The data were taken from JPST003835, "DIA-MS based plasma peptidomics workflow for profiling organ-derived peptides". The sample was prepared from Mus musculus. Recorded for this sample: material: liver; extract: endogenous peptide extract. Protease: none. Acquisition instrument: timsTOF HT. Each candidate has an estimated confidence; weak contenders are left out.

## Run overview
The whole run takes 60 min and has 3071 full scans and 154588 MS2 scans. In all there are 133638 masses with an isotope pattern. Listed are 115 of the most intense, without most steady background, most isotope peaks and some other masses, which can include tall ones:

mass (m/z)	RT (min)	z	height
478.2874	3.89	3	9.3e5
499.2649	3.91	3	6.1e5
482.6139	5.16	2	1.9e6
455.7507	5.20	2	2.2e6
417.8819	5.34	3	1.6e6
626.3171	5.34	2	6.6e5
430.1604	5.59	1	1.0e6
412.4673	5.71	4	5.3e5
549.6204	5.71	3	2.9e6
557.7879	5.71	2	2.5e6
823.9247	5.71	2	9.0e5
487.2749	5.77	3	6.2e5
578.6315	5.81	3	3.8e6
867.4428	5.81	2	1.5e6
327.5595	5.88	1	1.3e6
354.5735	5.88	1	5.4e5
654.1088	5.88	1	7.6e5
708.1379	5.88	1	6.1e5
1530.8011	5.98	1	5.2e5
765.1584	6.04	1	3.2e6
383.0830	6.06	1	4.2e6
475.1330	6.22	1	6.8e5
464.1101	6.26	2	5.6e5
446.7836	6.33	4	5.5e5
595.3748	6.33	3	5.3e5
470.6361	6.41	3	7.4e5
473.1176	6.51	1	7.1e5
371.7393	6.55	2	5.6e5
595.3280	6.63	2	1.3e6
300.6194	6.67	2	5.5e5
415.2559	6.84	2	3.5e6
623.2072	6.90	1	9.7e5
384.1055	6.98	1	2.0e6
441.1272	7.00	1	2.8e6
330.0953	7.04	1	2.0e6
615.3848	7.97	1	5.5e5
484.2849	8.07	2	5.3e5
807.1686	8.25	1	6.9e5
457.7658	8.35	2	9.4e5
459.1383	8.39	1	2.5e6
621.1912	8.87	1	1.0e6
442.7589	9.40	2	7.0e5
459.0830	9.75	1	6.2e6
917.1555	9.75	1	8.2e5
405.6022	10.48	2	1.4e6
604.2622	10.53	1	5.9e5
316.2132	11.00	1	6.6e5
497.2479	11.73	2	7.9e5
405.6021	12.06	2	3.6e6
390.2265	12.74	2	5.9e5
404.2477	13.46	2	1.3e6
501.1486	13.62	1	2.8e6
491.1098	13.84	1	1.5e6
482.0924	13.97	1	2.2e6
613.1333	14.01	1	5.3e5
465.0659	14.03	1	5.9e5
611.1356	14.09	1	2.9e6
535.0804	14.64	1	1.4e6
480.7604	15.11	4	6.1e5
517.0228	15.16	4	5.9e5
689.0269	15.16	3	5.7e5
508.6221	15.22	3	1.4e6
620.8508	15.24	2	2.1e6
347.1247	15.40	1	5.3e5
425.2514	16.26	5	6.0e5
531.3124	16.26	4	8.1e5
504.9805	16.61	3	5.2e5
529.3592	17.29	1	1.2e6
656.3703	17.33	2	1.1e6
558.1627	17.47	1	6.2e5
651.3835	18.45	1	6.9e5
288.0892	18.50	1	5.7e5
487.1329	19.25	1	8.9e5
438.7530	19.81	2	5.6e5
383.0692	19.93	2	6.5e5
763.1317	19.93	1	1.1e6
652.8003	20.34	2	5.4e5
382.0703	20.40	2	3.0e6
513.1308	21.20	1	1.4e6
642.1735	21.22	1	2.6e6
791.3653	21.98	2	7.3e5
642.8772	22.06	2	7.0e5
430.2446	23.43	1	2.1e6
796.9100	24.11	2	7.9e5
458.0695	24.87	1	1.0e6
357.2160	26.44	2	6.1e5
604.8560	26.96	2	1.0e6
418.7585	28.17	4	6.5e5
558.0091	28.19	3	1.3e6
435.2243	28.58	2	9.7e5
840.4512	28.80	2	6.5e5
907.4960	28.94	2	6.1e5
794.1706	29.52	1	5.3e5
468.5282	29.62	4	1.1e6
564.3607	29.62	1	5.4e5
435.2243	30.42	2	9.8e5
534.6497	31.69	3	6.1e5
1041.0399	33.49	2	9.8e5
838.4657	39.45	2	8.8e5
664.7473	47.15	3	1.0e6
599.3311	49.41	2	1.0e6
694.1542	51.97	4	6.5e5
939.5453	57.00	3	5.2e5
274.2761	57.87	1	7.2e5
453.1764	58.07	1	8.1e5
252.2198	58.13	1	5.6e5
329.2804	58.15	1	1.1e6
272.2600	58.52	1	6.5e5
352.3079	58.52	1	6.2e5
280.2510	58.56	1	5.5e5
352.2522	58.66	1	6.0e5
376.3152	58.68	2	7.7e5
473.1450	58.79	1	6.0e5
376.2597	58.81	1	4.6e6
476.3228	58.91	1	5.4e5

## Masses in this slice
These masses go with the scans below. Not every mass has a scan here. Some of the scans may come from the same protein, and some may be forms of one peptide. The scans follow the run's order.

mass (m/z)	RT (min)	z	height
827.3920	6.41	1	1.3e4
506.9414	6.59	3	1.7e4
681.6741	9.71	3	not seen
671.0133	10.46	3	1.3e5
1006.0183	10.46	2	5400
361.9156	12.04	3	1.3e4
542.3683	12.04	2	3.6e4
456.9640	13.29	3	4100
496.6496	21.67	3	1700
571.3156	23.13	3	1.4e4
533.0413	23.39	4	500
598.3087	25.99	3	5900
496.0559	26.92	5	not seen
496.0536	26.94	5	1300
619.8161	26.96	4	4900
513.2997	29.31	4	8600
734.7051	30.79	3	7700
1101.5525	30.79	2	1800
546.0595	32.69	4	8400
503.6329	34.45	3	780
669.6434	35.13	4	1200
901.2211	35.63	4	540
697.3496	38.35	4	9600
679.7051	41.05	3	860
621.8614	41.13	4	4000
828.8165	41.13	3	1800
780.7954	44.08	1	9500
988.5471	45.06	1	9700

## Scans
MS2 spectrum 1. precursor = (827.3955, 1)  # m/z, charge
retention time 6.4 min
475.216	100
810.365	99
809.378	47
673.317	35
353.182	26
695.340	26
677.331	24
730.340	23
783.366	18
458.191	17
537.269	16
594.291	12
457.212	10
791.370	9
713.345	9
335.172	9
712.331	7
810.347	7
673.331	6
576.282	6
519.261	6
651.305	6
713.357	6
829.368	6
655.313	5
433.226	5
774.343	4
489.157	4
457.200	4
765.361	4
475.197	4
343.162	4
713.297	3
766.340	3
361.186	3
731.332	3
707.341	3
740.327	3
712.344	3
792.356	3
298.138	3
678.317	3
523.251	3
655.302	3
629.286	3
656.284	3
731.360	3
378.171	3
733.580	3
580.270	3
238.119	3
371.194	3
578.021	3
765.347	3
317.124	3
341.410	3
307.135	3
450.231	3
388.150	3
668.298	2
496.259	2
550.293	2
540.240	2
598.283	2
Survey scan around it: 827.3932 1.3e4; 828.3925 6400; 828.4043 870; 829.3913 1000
Annotation: y_5 at 475.216, y_7 +PT at 673.317, y_8 +G at 730.340, b_4 at 353.182, b_6 +PS at 537.269, b_7 +G at 594.291, b_8 +T at 695.340, y_5-NH3 at 458.191, y_7-H2O at 655.302, y_8-H2O at 712.331, b_4-H2O at 335.172, b_6-H2O at 519.261, b_7-H2O at 576.282, b_8-H2O at 677.331, parent-H2O at 809.378, parent-NH3 at 810.365, internal-TPSG at 343.162
Assignment: PGPTPSGTN
Reliability: 0.99

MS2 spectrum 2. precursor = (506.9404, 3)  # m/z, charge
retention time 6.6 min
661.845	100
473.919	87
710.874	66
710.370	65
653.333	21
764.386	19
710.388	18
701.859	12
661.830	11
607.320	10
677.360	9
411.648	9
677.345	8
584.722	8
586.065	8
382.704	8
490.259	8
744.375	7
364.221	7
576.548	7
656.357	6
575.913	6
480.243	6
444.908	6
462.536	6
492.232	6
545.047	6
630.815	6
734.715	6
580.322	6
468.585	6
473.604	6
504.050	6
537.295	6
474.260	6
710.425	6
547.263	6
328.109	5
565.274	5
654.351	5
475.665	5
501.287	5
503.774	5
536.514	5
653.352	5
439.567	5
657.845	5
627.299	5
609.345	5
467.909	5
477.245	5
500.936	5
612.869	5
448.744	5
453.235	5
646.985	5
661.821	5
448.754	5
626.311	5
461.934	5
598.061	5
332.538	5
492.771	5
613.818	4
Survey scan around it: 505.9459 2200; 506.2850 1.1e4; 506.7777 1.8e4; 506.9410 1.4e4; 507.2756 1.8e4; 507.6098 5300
Annotation: y_6 at 677.360, y_7 +S at 764.386, y_7^2 at 382.704, y_12^2 at 661.845, y_13^2 +P at 710.370, y_13^3 at 473.919, y_12-NH3^2 at 653.333, y_13-NH3^2 at 701.859, parent-H2O^3 at 500.936, internal-PPRSAF at 656.357, y_13^2 isotope at 710.874
Assignment: VPPRSAFSAKRSES
Reliability: 0.90

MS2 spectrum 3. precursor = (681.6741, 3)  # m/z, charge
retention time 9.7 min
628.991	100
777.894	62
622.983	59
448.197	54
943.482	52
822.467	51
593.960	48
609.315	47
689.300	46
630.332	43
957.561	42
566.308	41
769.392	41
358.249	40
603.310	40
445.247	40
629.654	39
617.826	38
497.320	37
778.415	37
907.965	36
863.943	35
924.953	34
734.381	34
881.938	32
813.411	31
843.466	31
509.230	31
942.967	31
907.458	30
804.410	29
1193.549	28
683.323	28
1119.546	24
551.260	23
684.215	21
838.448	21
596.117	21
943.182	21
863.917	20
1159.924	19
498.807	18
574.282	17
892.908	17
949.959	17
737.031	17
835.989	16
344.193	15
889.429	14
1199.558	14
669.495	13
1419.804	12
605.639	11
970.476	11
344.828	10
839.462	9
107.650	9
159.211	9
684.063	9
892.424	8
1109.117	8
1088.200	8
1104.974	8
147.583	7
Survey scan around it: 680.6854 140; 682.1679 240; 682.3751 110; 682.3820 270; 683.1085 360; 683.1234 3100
Annotation: y_7 at 838.448, y_13^2 at 734.381, y_14^2 +S at 777.894, y_15^2 +A at 813.411, y_16^2 +T at 863.943, y_17^2 +S at 907.458, y_18^2 +A at 942.967, b_18^2 at 892.424, y_14-NH3^2 at 769.392, y_15-H2O^2 at 804.410, b_12-NH3^2 at 551.260, y_17^2 isotope at 907.965
Assignment: SAASTASKGEDLSSQHEPLK
Reliability: 0.90

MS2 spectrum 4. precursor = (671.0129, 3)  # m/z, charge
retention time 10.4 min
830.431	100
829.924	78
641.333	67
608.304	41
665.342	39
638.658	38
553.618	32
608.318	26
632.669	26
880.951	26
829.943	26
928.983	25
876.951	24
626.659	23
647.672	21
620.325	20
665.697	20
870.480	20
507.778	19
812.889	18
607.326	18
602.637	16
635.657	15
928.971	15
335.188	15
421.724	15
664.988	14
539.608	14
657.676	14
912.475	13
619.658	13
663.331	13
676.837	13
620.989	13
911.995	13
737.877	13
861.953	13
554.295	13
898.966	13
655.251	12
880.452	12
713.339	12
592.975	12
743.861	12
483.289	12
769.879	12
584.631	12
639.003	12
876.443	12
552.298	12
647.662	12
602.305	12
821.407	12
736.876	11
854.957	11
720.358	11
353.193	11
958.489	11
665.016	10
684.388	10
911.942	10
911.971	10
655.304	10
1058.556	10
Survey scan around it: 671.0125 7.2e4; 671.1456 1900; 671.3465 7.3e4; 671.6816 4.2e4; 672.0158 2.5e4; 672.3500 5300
Annotation: y_12^2 at 552.298, y_16^2 at 737.877, y_18^2 +PS at 829.924, y_19^2 +T at 880.452, y_20^2 +P at 928.971, y_20^3 at 619.658, y_21^3 +G at 638.658, b_15^2 at 676.837, b_16^2 +S at 720.358, b_19^2 +PSK at 876.443, b_20^2 +A at 911.942, y_18-NH3^2 at 821.407, parent-H2O^3 at 665.016, parent-NH3^3 at 665.342, y_18^2 isotope at 830.431, b_19^2 isotope at 876.951, y_19^2 isotope at 880.951
Assignment: PGPTPSGTNVGSSGRSPSKAVA
Reliability: 0.90

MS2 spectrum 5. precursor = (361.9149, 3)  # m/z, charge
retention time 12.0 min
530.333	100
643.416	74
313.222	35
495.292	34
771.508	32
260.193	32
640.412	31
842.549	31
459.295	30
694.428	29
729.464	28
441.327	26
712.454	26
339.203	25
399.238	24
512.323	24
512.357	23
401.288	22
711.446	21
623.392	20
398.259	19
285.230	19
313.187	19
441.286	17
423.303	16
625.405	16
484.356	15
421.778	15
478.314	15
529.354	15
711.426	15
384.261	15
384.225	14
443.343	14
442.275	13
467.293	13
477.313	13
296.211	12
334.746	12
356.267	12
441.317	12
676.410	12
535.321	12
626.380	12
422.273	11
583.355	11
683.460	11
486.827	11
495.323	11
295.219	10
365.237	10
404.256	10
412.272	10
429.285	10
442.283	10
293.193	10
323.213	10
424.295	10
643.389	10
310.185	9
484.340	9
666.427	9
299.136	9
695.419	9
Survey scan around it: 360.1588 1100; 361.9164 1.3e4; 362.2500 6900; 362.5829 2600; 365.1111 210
Annotation: y_2 +KL at 260.193, y_4 +QA at 459.295, y_5 +A at 530.333, y_6 +L at 643.416, y_7 +K at 771.508, y_8 +A at 842.549, y_8^2 at 421.778, b_3 +LKA at 313.222, b_4 +K at 441.317, y_4-H2O at 441.286, y_4-NH3 at 442.275, y_6-NH3 at 626.380, y_9-NH3^2 at 477.313, b_4-H2O at 423.303, b_4-NH3 at 424.295, b_8-NH3^2 at 404.256, a_3 at 285.230, internal-LAQ at 313.187, internal-LAQA at 384.225, internal-AKLA at 384.261, internal-AQAK at 399.238
Assignment: LKAKLAQAKL
Reliability: 0.99

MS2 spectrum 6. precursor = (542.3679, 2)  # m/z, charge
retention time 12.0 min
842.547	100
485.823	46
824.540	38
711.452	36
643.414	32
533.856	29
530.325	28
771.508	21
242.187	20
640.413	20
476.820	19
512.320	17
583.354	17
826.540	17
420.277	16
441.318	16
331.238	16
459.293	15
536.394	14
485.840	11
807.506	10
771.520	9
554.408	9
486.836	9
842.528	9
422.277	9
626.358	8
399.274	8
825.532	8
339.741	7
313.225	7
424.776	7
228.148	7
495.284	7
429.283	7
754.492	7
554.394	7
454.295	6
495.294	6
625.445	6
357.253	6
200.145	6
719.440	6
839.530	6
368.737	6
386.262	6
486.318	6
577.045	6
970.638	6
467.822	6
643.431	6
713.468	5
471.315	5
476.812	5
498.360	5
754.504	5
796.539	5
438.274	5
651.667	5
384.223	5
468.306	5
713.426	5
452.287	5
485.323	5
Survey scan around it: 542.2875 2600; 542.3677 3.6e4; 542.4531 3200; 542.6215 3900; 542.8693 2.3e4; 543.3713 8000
Same neutral mass as scan 5, at another charge and at about the same time. The peaks in common include that scan's b_3, b_4, y_4, y_5, y_6, y_7 and y_8.
Annotation: y_3 +AKL at 331.238, y_4 +Q at 459.293, y_5 +A at 530.325, y_6 +L at 643.414, y_7 +K at 771.508, y_7^2 at 386.262, y_8 +A at 842.547, y_9 +K at 970.638, y_9^2 at 485.823, b_2 +LK at 242.187, b_3 +A at 313.225, b_4 +K at 441.318, b_5 +L at 554.408, b_6 +A at 625.445, b_8 +QA at 824.540, b_9^2 +K at 476.820, y_7-NH3 at 754.492, y_8-NH3 at 825.532, b_5-H2O at 536.394, b_7-NH3^2 at 368.737, b_8-NH3 at 807.506, b_9-H2O^2 at 467.822, b_9-NH3^2 at 468.306, a_8 at 796.539, parent-NH3^2 at 533.856, internal-LAQA at 384.223
Assignment: LKAKLAQAKL
Reliability: 0.99

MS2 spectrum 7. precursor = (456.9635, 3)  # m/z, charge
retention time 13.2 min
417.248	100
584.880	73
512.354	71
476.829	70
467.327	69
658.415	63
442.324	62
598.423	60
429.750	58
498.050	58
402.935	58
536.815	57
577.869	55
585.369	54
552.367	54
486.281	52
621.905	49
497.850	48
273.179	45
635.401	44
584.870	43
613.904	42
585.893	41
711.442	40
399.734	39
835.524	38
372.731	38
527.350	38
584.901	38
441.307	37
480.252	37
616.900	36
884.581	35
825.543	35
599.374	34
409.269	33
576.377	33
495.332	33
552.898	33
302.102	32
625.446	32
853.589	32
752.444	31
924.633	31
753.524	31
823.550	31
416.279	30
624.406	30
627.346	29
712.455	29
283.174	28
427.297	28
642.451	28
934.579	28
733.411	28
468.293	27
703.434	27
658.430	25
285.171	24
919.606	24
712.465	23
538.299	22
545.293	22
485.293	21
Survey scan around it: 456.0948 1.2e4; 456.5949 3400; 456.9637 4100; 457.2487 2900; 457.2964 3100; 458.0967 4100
Annotation: y_4 at 417.248, y_5^2 +K at 273.179, y_6 +L at 658.430, y_8 +LL at 884.581, y_10^2 +QR at 584.880, b_4 at 485.293, b_6 +LL at 711.442, b_10^2 at 576.377
Assignment: TVQRLLLKAKAQ
Reliability: 0.90

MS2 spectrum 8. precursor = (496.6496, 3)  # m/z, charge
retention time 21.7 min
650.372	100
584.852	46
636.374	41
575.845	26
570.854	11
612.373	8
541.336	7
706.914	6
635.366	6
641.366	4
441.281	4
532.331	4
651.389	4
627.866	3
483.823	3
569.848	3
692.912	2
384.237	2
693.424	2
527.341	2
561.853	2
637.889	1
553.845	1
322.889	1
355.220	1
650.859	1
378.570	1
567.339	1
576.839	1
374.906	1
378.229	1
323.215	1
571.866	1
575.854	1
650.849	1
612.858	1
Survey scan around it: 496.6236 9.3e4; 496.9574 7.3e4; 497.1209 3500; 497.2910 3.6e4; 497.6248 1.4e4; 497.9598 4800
Annotation: y_6 at 635.366
Assignment: MVIVAIIIISGLVF
Reliability: 0.60

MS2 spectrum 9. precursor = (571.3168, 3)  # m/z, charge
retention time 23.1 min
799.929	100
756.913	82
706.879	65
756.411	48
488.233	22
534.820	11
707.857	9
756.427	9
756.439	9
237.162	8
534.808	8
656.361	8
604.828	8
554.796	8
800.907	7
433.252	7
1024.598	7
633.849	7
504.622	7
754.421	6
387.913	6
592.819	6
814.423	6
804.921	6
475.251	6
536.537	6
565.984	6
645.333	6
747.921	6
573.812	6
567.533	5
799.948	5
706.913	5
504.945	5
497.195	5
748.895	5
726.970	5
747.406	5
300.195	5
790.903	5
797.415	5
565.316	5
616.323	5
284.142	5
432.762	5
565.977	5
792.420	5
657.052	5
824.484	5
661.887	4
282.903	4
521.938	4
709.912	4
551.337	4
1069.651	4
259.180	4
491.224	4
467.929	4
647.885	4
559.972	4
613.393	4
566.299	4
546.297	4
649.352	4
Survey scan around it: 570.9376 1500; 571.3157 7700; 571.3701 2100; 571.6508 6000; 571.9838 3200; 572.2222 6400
Annotation: y_3 +PWW at 488.233, y_4 +K at 616.323, y_8^2 at 534.808, y_10^2 +QD at 656.361, y_11^2 +T at 706.879, y_12^2 +V at 756.411, y_13^2 +S at 799.929, b_3 +LSV at 300.195, b_13^2 at 754.421, y_12-H2O^2 at 747.406, parent-H2O^3 at 565.316, internal-PW at 284.142, y_12^2 isotope at 756.913
Assignment: LSVTQDPARKKPWW
Reliability: 0.99

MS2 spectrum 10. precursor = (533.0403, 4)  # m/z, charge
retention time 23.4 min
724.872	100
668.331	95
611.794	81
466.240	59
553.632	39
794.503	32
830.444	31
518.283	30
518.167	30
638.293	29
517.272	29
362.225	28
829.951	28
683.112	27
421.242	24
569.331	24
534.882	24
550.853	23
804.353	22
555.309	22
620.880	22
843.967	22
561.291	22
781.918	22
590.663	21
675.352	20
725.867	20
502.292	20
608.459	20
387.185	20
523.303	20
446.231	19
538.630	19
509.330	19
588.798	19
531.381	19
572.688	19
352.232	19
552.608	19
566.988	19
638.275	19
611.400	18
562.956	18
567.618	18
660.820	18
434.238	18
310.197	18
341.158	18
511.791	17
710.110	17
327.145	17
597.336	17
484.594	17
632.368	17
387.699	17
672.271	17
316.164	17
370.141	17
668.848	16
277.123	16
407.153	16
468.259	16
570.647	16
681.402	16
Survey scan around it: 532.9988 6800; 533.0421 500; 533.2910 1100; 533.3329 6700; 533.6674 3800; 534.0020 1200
Annotation: y_3 +QYR at 466.240, y_5 +GD at 638.293, y_10^2 at 611.794, y_11^2 +I at 668.331, y_12^2 +I at 724.872, y_14^2 +PI at 829.951, y_14^3 at 553.632, b_6 at 681.402, b_7 +I at 794.503, b_15^3 at 555.309, b_11-NH3^2 at 620.880
Assignment: GWVKPIIIGRHAYGDQYR
Reliability: 0.90

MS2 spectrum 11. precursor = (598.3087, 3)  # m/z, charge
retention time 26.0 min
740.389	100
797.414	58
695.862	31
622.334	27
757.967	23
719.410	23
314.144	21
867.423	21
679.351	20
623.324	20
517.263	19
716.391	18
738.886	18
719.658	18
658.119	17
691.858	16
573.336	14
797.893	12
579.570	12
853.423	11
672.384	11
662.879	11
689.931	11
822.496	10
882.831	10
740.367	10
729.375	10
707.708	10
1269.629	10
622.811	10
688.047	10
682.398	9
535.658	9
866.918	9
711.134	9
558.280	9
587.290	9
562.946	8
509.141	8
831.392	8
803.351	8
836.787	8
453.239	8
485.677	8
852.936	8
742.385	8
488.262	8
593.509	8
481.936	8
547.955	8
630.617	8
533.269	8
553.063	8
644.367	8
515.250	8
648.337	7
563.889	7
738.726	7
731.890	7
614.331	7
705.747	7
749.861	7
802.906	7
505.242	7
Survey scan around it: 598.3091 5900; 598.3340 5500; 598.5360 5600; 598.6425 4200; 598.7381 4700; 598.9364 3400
Annotation: y_11 at 1269.629, y_12^2 +L at 691.858, y_13^2 +P at 740.389, y_14^2 +N at 797.414, b_3 +AQN at 314.144, y_15-NH3^2 at 852.936, internal-PHQLF at 623.324
Assignment: AQNPLSQADRPHQLFA
Reliability: 0.90

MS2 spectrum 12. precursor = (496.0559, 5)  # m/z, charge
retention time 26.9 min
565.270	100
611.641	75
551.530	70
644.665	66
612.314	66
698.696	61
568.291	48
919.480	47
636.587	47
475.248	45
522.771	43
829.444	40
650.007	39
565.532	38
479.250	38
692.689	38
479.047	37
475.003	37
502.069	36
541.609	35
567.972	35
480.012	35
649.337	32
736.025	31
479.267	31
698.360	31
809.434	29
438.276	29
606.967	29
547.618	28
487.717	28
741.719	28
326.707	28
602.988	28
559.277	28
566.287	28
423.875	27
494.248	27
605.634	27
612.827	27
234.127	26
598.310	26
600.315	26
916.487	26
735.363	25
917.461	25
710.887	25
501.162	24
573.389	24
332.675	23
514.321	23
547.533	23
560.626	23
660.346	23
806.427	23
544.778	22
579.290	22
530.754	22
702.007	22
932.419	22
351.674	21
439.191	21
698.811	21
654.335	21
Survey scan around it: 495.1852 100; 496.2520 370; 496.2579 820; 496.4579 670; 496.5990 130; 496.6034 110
Annotation: y_5 at 565.270, y_6^2 +H at 351.674, y_8 +ET at 932.419, y_9^2 +K at 530.754, y_10^2 +P at 579.290, y_15^3 at 611.641, y_16^3 +L at 649.337, y_17^3 +F at 698.360, b_11^2 at 660.346, y_17^3 isotope at 698.696
Assignment: SPAQFLYRIDQPKETHAFGRD
Reliability: 0.90

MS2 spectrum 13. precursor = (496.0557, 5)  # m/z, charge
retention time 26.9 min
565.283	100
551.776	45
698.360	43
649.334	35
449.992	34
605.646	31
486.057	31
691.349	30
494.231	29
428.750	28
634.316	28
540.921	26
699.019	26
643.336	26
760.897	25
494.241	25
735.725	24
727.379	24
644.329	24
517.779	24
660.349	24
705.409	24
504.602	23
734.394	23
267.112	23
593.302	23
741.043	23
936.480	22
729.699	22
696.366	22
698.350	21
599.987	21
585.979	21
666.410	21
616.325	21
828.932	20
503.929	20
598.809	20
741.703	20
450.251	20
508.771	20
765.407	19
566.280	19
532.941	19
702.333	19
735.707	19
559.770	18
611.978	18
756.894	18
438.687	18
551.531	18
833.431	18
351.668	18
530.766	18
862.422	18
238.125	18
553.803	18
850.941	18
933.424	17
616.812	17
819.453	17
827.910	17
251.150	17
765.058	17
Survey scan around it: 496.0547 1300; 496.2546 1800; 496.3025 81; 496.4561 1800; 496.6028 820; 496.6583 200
The same precursor as scan 12 and at about the same time. Shared peaks include scan 12's b_11^2, y_5, y_6^2, y_9^2, y_16^3 and y_17^3.
Annotation: y_4 at 494.231, y_5 +A at 565.283, y_6 +H at 702.333, y_6^2 at 351.668, y_9^2 +KET at 530.766, y_16^3 at 649.334, y_17^3 +F at 698.360, y_18^3 +Q at 741.043, b_6 at 644.329, b_11^2 at 660.349, b_19^3 at 729.699, y_11-H2O^2 at 634.316, b_14-NH3^2 at 828.932, internal-PKETH at 593.302
Assignment: SPAQFLYRIDQPKETHAFGRD
Reliability: 0.99

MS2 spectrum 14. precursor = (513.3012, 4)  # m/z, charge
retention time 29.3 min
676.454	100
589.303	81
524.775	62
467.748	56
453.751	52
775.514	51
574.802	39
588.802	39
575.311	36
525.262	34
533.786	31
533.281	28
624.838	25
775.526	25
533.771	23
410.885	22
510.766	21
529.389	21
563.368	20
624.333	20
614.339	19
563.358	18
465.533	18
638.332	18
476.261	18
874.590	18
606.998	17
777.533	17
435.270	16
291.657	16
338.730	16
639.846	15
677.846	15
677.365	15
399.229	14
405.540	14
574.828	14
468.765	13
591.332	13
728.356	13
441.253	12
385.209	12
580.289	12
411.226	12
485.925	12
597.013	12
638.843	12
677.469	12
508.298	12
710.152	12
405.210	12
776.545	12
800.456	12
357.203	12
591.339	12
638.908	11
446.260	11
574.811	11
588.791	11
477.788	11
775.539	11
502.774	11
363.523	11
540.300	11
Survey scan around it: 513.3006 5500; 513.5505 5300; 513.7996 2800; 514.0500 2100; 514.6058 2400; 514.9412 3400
Annotation: y_3 +RLF at 435.270, y_4 +K at 563.368, y_5 +L at 676.454, y_5^2 at 338.730, y_6 +V at 775.514, y_7 +V at 874.590, b_8^2 at 467.748, b_9^2 +N at 524.775, b_10^2 +Q at 588.802, b_11^2 +V at 638.332, b_15^3 at 591.339, b_5-NH3^2 at 291.657, b_7-H2O^2 at 385.209, b_10-NH3^2 at 580.289
Assignment: ARRTNSTFNQVVLKRLF
Reliability: 0.99

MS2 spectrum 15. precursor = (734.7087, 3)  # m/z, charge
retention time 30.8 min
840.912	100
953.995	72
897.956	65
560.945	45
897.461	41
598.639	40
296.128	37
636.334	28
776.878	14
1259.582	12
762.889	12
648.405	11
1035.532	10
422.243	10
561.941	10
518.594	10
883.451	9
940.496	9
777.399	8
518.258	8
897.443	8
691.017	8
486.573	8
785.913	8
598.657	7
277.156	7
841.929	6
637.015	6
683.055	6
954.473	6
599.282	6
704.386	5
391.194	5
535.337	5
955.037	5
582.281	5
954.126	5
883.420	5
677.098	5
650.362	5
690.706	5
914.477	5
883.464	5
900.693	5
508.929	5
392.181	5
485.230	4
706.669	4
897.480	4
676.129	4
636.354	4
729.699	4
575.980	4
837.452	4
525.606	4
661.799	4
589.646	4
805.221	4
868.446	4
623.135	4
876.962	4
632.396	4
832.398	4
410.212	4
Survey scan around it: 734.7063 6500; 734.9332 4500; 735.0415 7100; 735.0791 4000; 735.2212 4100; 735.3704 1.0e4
Annotation: y_2 +YN at 296.128, y_5 +QIL at 650.362, b_11 at 1259.582, b_14^2 +PPV at 776.878, b_15^2 +Q at 840.912, b_16^2 +I at 897.443, b_17^2 +L at 953.995, b_18^2 +Y at 1035.532, y_3-NH3 at 392.181, b_15-NH3^2 at 832.398, internal-PPVQ at 422.243
Assignment: SHLQDNIQHADPPVQILYN
Reliability: 0.90

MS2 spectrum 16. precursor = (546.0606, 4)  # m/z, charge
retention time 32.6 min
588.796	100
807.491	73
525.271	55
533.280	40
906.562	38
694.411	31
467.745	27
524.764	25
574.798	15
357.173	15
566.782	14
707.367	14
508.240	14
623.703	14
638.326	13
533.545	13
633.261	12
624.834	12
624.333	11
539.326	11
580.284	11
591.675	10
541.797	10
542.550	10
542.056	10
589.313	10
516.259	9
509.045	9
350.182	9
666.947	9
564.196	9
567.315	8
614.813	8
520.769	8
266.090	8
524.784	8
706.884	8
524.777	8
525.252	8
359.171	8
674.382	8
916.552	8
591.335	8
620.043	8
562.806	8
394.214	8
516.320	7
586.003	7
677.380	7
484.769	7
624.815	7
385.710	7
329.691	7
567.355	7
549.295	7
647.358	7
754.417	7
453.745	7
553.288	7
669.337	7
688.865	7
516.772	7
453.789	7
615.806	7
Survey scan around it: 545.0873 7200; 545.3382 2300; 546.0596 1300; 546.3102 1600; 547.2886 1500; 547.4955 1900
Compared with scan 14, this peptide measures about 131.04 Da heavier. The peaks in common include that scan's b_8^2, b_9^2, b_10^2, b_11^2 and b_15^3. Shifted by that mass: scan 14's y_4 to 694.411 (y_5 here), y_5 to 807.491 (y_6 here), y_6 to 906.562 (y_7 here).
Annotation: y_5 at 694.411, y_6 +L at 807.491, y_7 +V at 906.562, y_7^2 at 453.789, y_9^2 +QV at 567.355, b_7^2 at 394.214, b_8^2 +F at 467.745, b_9^2 +N at 524.764, b_9^3 at 350.182, b_10^2 +Q at 588.796, b_11^2 +V at 638.326, b_15^3 at 591.335, y_4-NH3 at 549.295, y_5-NH3 at 677.380, b_6-NH3 at 669.337, b_9-NH3^2 at 516.259, b_10-NH3^2 at 580.284, parent-NH3^4 at 541.797
Assignment: ARRTNSTFNQVVLKRLFM
Reliability: 0.90

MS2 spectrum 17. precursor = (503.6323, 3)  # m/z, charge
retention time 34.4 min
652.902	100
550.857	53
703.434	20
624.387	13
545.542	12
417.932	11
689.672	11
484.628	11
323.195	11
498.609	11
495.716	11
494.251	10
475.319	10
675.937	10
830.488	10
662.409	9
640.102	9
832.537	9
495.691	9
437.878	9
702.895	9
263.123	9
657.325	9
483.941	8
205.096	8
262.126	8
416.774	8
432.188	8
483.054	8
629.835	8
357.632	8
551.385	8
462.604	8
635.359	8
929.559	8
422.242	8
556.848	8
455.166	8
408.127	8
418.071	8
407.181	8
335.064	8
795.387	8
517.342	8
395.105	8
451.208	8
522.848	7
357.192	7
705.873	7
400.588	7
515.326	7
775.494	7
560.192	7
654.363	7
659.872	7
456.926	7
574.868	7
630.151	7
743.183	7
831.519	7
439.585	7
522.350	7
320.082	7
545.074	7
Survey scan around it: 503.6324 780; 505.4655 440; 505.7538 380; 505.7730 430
Annotation: y_4 at 475.319, y_6 +LD at 703.434, y_7 +K at 831.519, y_9^2 +LV at 522.350, y_10^2 +G at 550.857, y_11^2 +F at 624.387, y_12^2 +G at 652.902, y_13^3 +F at 484.628, b_2 +GF at 205.096, y_9^2 isotope at 522.848
Assignment: GFGFGLVKLDVKTK
Reliability: 0.99

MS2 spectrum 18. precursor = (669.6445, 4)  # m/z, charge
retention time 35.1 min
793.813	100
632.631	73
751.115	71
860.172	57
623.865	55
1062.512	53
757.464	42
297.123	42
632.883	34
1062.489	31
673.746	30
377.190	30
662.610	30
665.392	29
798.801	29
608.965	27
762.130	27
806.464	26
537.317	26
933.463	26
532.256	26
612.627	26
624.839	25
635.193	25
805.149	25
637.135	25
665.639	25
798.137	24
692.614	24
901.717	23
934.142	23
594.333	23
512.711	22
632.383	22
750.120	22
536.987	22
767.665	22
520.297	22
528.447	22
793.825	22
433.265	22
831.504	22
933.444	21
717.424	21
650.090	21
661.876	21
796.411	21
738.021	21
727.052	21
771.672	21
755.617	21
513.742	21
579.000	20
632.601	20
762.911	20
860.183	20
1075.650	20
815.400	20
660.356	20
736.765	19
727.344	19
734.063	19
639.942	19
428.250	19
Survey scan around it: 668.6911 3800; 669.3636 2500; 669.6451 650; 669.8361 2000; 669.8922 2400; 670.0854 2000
Annotation: nothing assigned
Assignment: no confident match

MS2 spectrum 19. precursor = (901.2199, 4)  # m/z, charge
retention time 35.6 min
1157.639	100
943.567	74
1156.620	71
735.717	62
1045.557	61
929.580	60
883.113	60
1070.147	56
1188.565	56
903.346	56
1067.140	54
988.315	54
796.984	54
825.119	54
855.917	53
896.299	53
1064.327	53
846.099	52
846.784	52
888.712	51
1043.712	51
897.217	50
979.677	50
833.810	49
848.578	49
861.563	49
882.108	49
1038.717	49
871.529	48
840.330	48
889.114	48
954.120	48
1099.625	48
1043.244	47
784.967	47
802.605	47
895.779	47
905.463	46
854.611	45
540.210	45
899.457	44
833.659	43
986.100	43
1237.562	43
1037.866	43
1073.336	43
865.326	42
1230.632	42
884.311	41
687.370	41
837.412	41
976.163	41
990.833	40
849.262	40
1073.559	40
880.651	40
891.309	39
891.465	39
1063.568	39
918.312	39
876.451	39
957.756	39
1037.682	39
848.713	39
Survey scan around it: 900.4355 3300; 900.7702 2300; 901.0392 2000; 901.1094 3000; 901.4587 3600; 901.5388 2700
Annotation: nothing assigned
Assignment: unidentified

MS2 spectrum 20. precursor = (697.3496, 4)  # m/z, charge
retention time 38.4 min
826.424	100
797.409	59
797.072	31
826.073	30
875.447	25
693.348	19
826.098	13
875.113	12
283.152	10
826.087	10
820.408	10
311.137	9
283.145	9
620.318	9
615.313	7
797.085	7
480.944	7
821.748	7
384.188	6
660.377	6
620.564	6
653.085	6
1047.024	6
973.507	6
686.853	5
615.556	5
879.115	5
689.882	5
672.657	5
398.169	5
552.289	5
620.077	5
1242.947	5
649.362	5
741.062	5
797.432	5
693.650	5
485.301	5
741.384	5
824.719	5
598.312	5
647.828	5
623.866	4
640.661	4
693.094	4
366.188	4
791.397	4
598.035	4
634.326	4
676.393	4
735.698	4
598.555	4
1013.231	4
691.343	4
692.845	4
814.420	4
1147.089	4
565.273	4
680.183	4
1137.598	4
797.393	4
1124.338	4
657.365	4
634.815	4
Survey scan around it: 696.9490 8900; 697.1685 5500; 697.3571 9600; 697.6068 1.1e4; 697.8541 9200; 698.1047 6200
Annotation: y_5 at 565.273, y_5^2 at 283.145, y_16^2 at 973.507, y_17^2 +F at 1047.024, y_20^3 +PAQ at 797.072, y_21^3 +S at 826.087, y_22^3 +F at 875.113, b_2 +YF at 311.137, b_3 +S at 398.169, b_18^3 at 741.384, b_19^2 +A at 1147.089, y_11-NH3^2 at 634.815, y_14-H2O^2 at 826.424, parent-H2O^4 at 692.845, parent-NH3^4 at 693.094, internal-SPAQ at 384.188, y_20^3 isotope at 797.409, y_22^3 isotope at 875.447
Assignment: YFSPAQFLYRIDQPKETHAFGRD
Reliability: 0.90

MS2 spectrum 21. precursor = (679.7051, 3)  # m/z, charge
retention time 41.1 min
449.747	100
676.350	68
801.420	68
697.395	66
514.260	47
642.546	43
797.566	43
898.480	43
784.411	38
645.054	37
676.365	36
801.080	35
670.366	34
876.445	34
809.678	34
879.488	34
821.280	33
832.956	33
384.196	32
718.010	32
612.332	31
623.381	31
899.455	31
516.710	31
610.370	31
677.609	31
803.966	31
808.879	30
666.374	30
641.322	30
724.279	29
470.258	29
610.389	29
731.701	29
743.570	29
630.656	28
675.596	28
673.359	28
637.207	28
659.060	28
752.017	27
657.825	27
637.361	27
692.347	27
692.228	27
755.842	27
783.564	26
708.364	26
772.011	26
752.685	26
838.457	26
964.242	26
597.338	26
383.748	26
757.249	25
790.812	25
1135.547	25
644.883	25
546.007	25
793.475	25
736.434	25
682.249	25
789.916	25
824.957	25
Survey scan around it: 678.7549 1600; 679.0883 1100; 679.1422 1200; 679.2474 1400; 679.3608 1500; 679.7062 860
Annotation: y_5 at 673.359, y_6 +Q at 801.420, y_7 +P at 898.480, y_7^2 at 449.747, y_8^2 +E at 514.260, b_4 at 470.258, b_6 +QV at 697.395, y_6-NH3 at 784.411, b_8-H2O at 879.488
Assignment: [+42.0106]-AKVEQVLSLEPQHELKF
Reliability: 0.90

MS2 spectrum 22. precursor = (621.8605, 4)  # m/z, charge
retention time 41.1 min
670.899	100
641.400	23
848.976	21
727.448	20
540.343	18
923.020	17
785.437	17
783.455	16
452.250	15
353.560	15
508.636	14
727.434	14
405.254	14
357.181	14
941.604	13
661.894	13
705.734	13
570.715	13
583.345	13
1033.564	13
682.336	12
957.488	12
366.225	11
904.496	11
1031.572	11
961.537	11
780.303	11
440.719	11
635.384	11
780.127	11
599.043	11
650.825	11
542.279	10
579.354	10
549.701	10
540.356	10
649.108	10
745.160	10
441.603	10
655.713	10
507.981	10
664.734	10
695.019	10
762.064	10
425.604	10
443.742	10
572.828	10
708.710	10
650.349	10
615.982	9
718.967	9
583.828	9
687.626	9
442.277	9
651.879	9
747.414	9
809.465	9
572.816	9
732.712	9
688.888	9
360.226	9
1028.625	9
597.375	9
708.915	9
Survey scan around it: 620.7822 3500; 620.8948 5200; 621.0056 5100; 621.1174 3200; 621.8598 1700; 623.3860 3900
Annotation: y_12^2 at 635.384, y_13^2 +A at 670.899, y_14^2 +L at 727.434, y_16^2 +DQ at 848.976, b_6 at 540.356, b_7 +T at 641.400, b_9^2 +FD at 452.250, b_10 +Q at 1031.572, b_11^2 +L at 572.816, b_22^3 at 747.414, y_13-H2O^2 at 661.894, b_9-NH3^2 at 443.742
Assignment: AGGKILTFDQLALESPKGRGTVLL
Reliability: 0.90

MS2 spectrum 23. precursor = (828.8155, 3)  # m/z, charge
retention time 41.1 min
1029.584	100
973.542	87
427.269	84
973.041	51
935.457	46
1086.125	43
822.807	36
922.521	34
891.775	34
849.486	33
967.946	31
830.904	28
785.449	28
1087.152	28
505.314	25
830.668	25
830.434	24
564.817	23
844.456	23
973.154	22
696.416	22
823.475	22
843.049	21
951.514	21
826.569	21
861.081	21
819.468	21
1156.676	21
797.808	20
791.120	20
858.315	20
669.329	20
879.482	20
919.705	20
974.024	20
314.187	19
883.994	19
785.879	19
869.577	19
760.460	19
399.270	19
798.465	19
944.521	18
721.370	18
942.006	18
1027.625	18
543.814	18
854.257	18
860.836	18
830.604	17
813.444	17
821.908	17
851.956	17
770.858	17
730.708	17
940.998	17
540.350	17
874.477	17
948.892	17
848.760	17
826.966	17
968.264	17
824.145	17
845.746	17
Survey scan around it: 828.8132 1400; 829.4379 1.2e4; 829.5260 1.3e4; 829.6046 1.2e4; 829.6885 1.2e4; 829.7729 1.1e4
Annotation: y_10 at 1027.625, y_11 +E at 1156.676, y_17^2 at 922.521, y_18^2 +T at 973.041, y_19^2 +L at 1029.584, y_20^2 +I at 1086.125, b_5 at 427.269, b_6 +L at 540.350, y_10-H2O^2 at 505.314, a_5 at 399.270, parent-H2O^3 at 822.807, y_18^2 isotope at 973.542
Assignment: AGGKILTFDQLALESPKGRGTVLL
Reliability: 0.90

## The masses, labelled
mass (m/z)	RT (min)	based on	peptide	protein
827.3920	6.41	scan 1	PGPTPSGTN	Sec61b
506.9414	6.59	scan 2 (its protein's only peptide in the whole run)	VPPRSAFSAKRSES	C1qtnf5 (rests on one peptide)
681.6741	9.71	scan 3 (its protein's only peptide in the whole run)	SAASTASKGEDLSSQHEPLK	Slco2b1 (rests on one peptide)
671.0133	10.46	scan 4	PGPTPSGTNVGSSGRSPSKAVA	Sec61b
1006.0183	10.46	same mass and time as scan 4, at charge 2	PGPTPSGTNVGSSGRSPSKAVA	Sec61b
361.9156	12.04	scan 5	LKAKLAQAKL	Idh1
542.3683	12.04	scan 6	LKAKLAQAKL	Idh1
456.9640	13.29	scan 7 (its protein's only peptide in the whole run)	TVQRLLLKAKAQ	Ncln (rests on one peptide)
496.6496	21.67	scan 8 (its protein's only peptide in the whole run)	MVIVAIIIISGLVF (uncertain)	Slc7a9, if the peptide is right (rests on one peptide)
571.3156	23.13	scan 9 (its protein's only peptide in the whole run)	LSVTQDPARKKPWW	Haao (rests on one peptide)
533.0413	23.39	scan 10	GWVKPIIIGRHAYGDQYR	Idh1
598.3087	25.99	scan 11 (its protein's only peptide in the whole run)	AQNPLSQADRPHQLFA	Sf3b4 (rests on one peptide)
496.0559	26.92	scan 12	SPAQFLYRIDQPKETHAFGRD	Ester hydrolase C11orf54 homolog (Q91V76)
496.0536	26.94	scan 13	SPAQFLYRIDQPKETHAFGRD	Ester hydrolase C11orf54 homolog (Q91V76)
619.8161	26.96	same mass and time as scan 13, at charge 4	SPAQFLYRIDQPKETHAFGRD	Ester hydrolase C11orf54 homolog (Q91V76)
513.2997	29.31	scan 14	ARRTNSTFNQVVLKRLF	Rpl18
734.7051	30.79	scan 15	SHLQDNIQHADPPVQILYN	Eif3c
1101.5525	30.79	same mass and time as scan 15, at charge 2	SHLQDNIQHADPPVQILYN	Eif3c
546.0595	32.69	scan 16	ARRTNSTFNQVVLKRLFM	Rpl18
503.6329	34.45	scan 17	GFGFGLVKLDVKTK	Vdac2
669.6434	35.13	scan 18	unknown	-
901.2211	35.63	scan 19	unknown	-
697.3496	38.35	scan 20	YFSPAQFLYRIDQPKETHAFGRD	Ester hydrolase C11orf54 homolog (Q91V76)
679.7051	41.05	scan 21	[+42.0106]-AKVEQVLSLEPQHELKF	Vapb
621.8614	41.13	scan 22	AGGKILTFDQLALESPKGRGTVLL	Rpl18
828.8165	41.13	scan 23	AGGKILTFDQLALESPKGRGTVLL	Rpl18
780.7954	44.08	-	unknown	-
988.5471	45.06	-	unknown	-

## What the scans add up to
- Scans 1 and 4: 2 peptides of Protein transport protein Sec61 subunit beta (Sec61b, Q9CQS8). These scans cover residues 2-23 of its 96 residues.
- Scans 5, 6 and 10: 2 peptides of Isocitrate dehydrogenase [NADP] cytoplasmic (Idh1, O88844). These scans cover residues 123-140 and 405-414 of its 414 residues.
- Scans 12, 13 and 20: 2 peptides of Ester hydrolase C11orf54 homolog (Q91V76). These scans cover residues 293-315 of its 315 residues.
- Scans 14, 16, 22 and 23: 3 peptides of Large ribosomal subunit protein eL18 (Rpl18, P35980). These scans cover residues 36-53 and 116-139 of its 188 residues.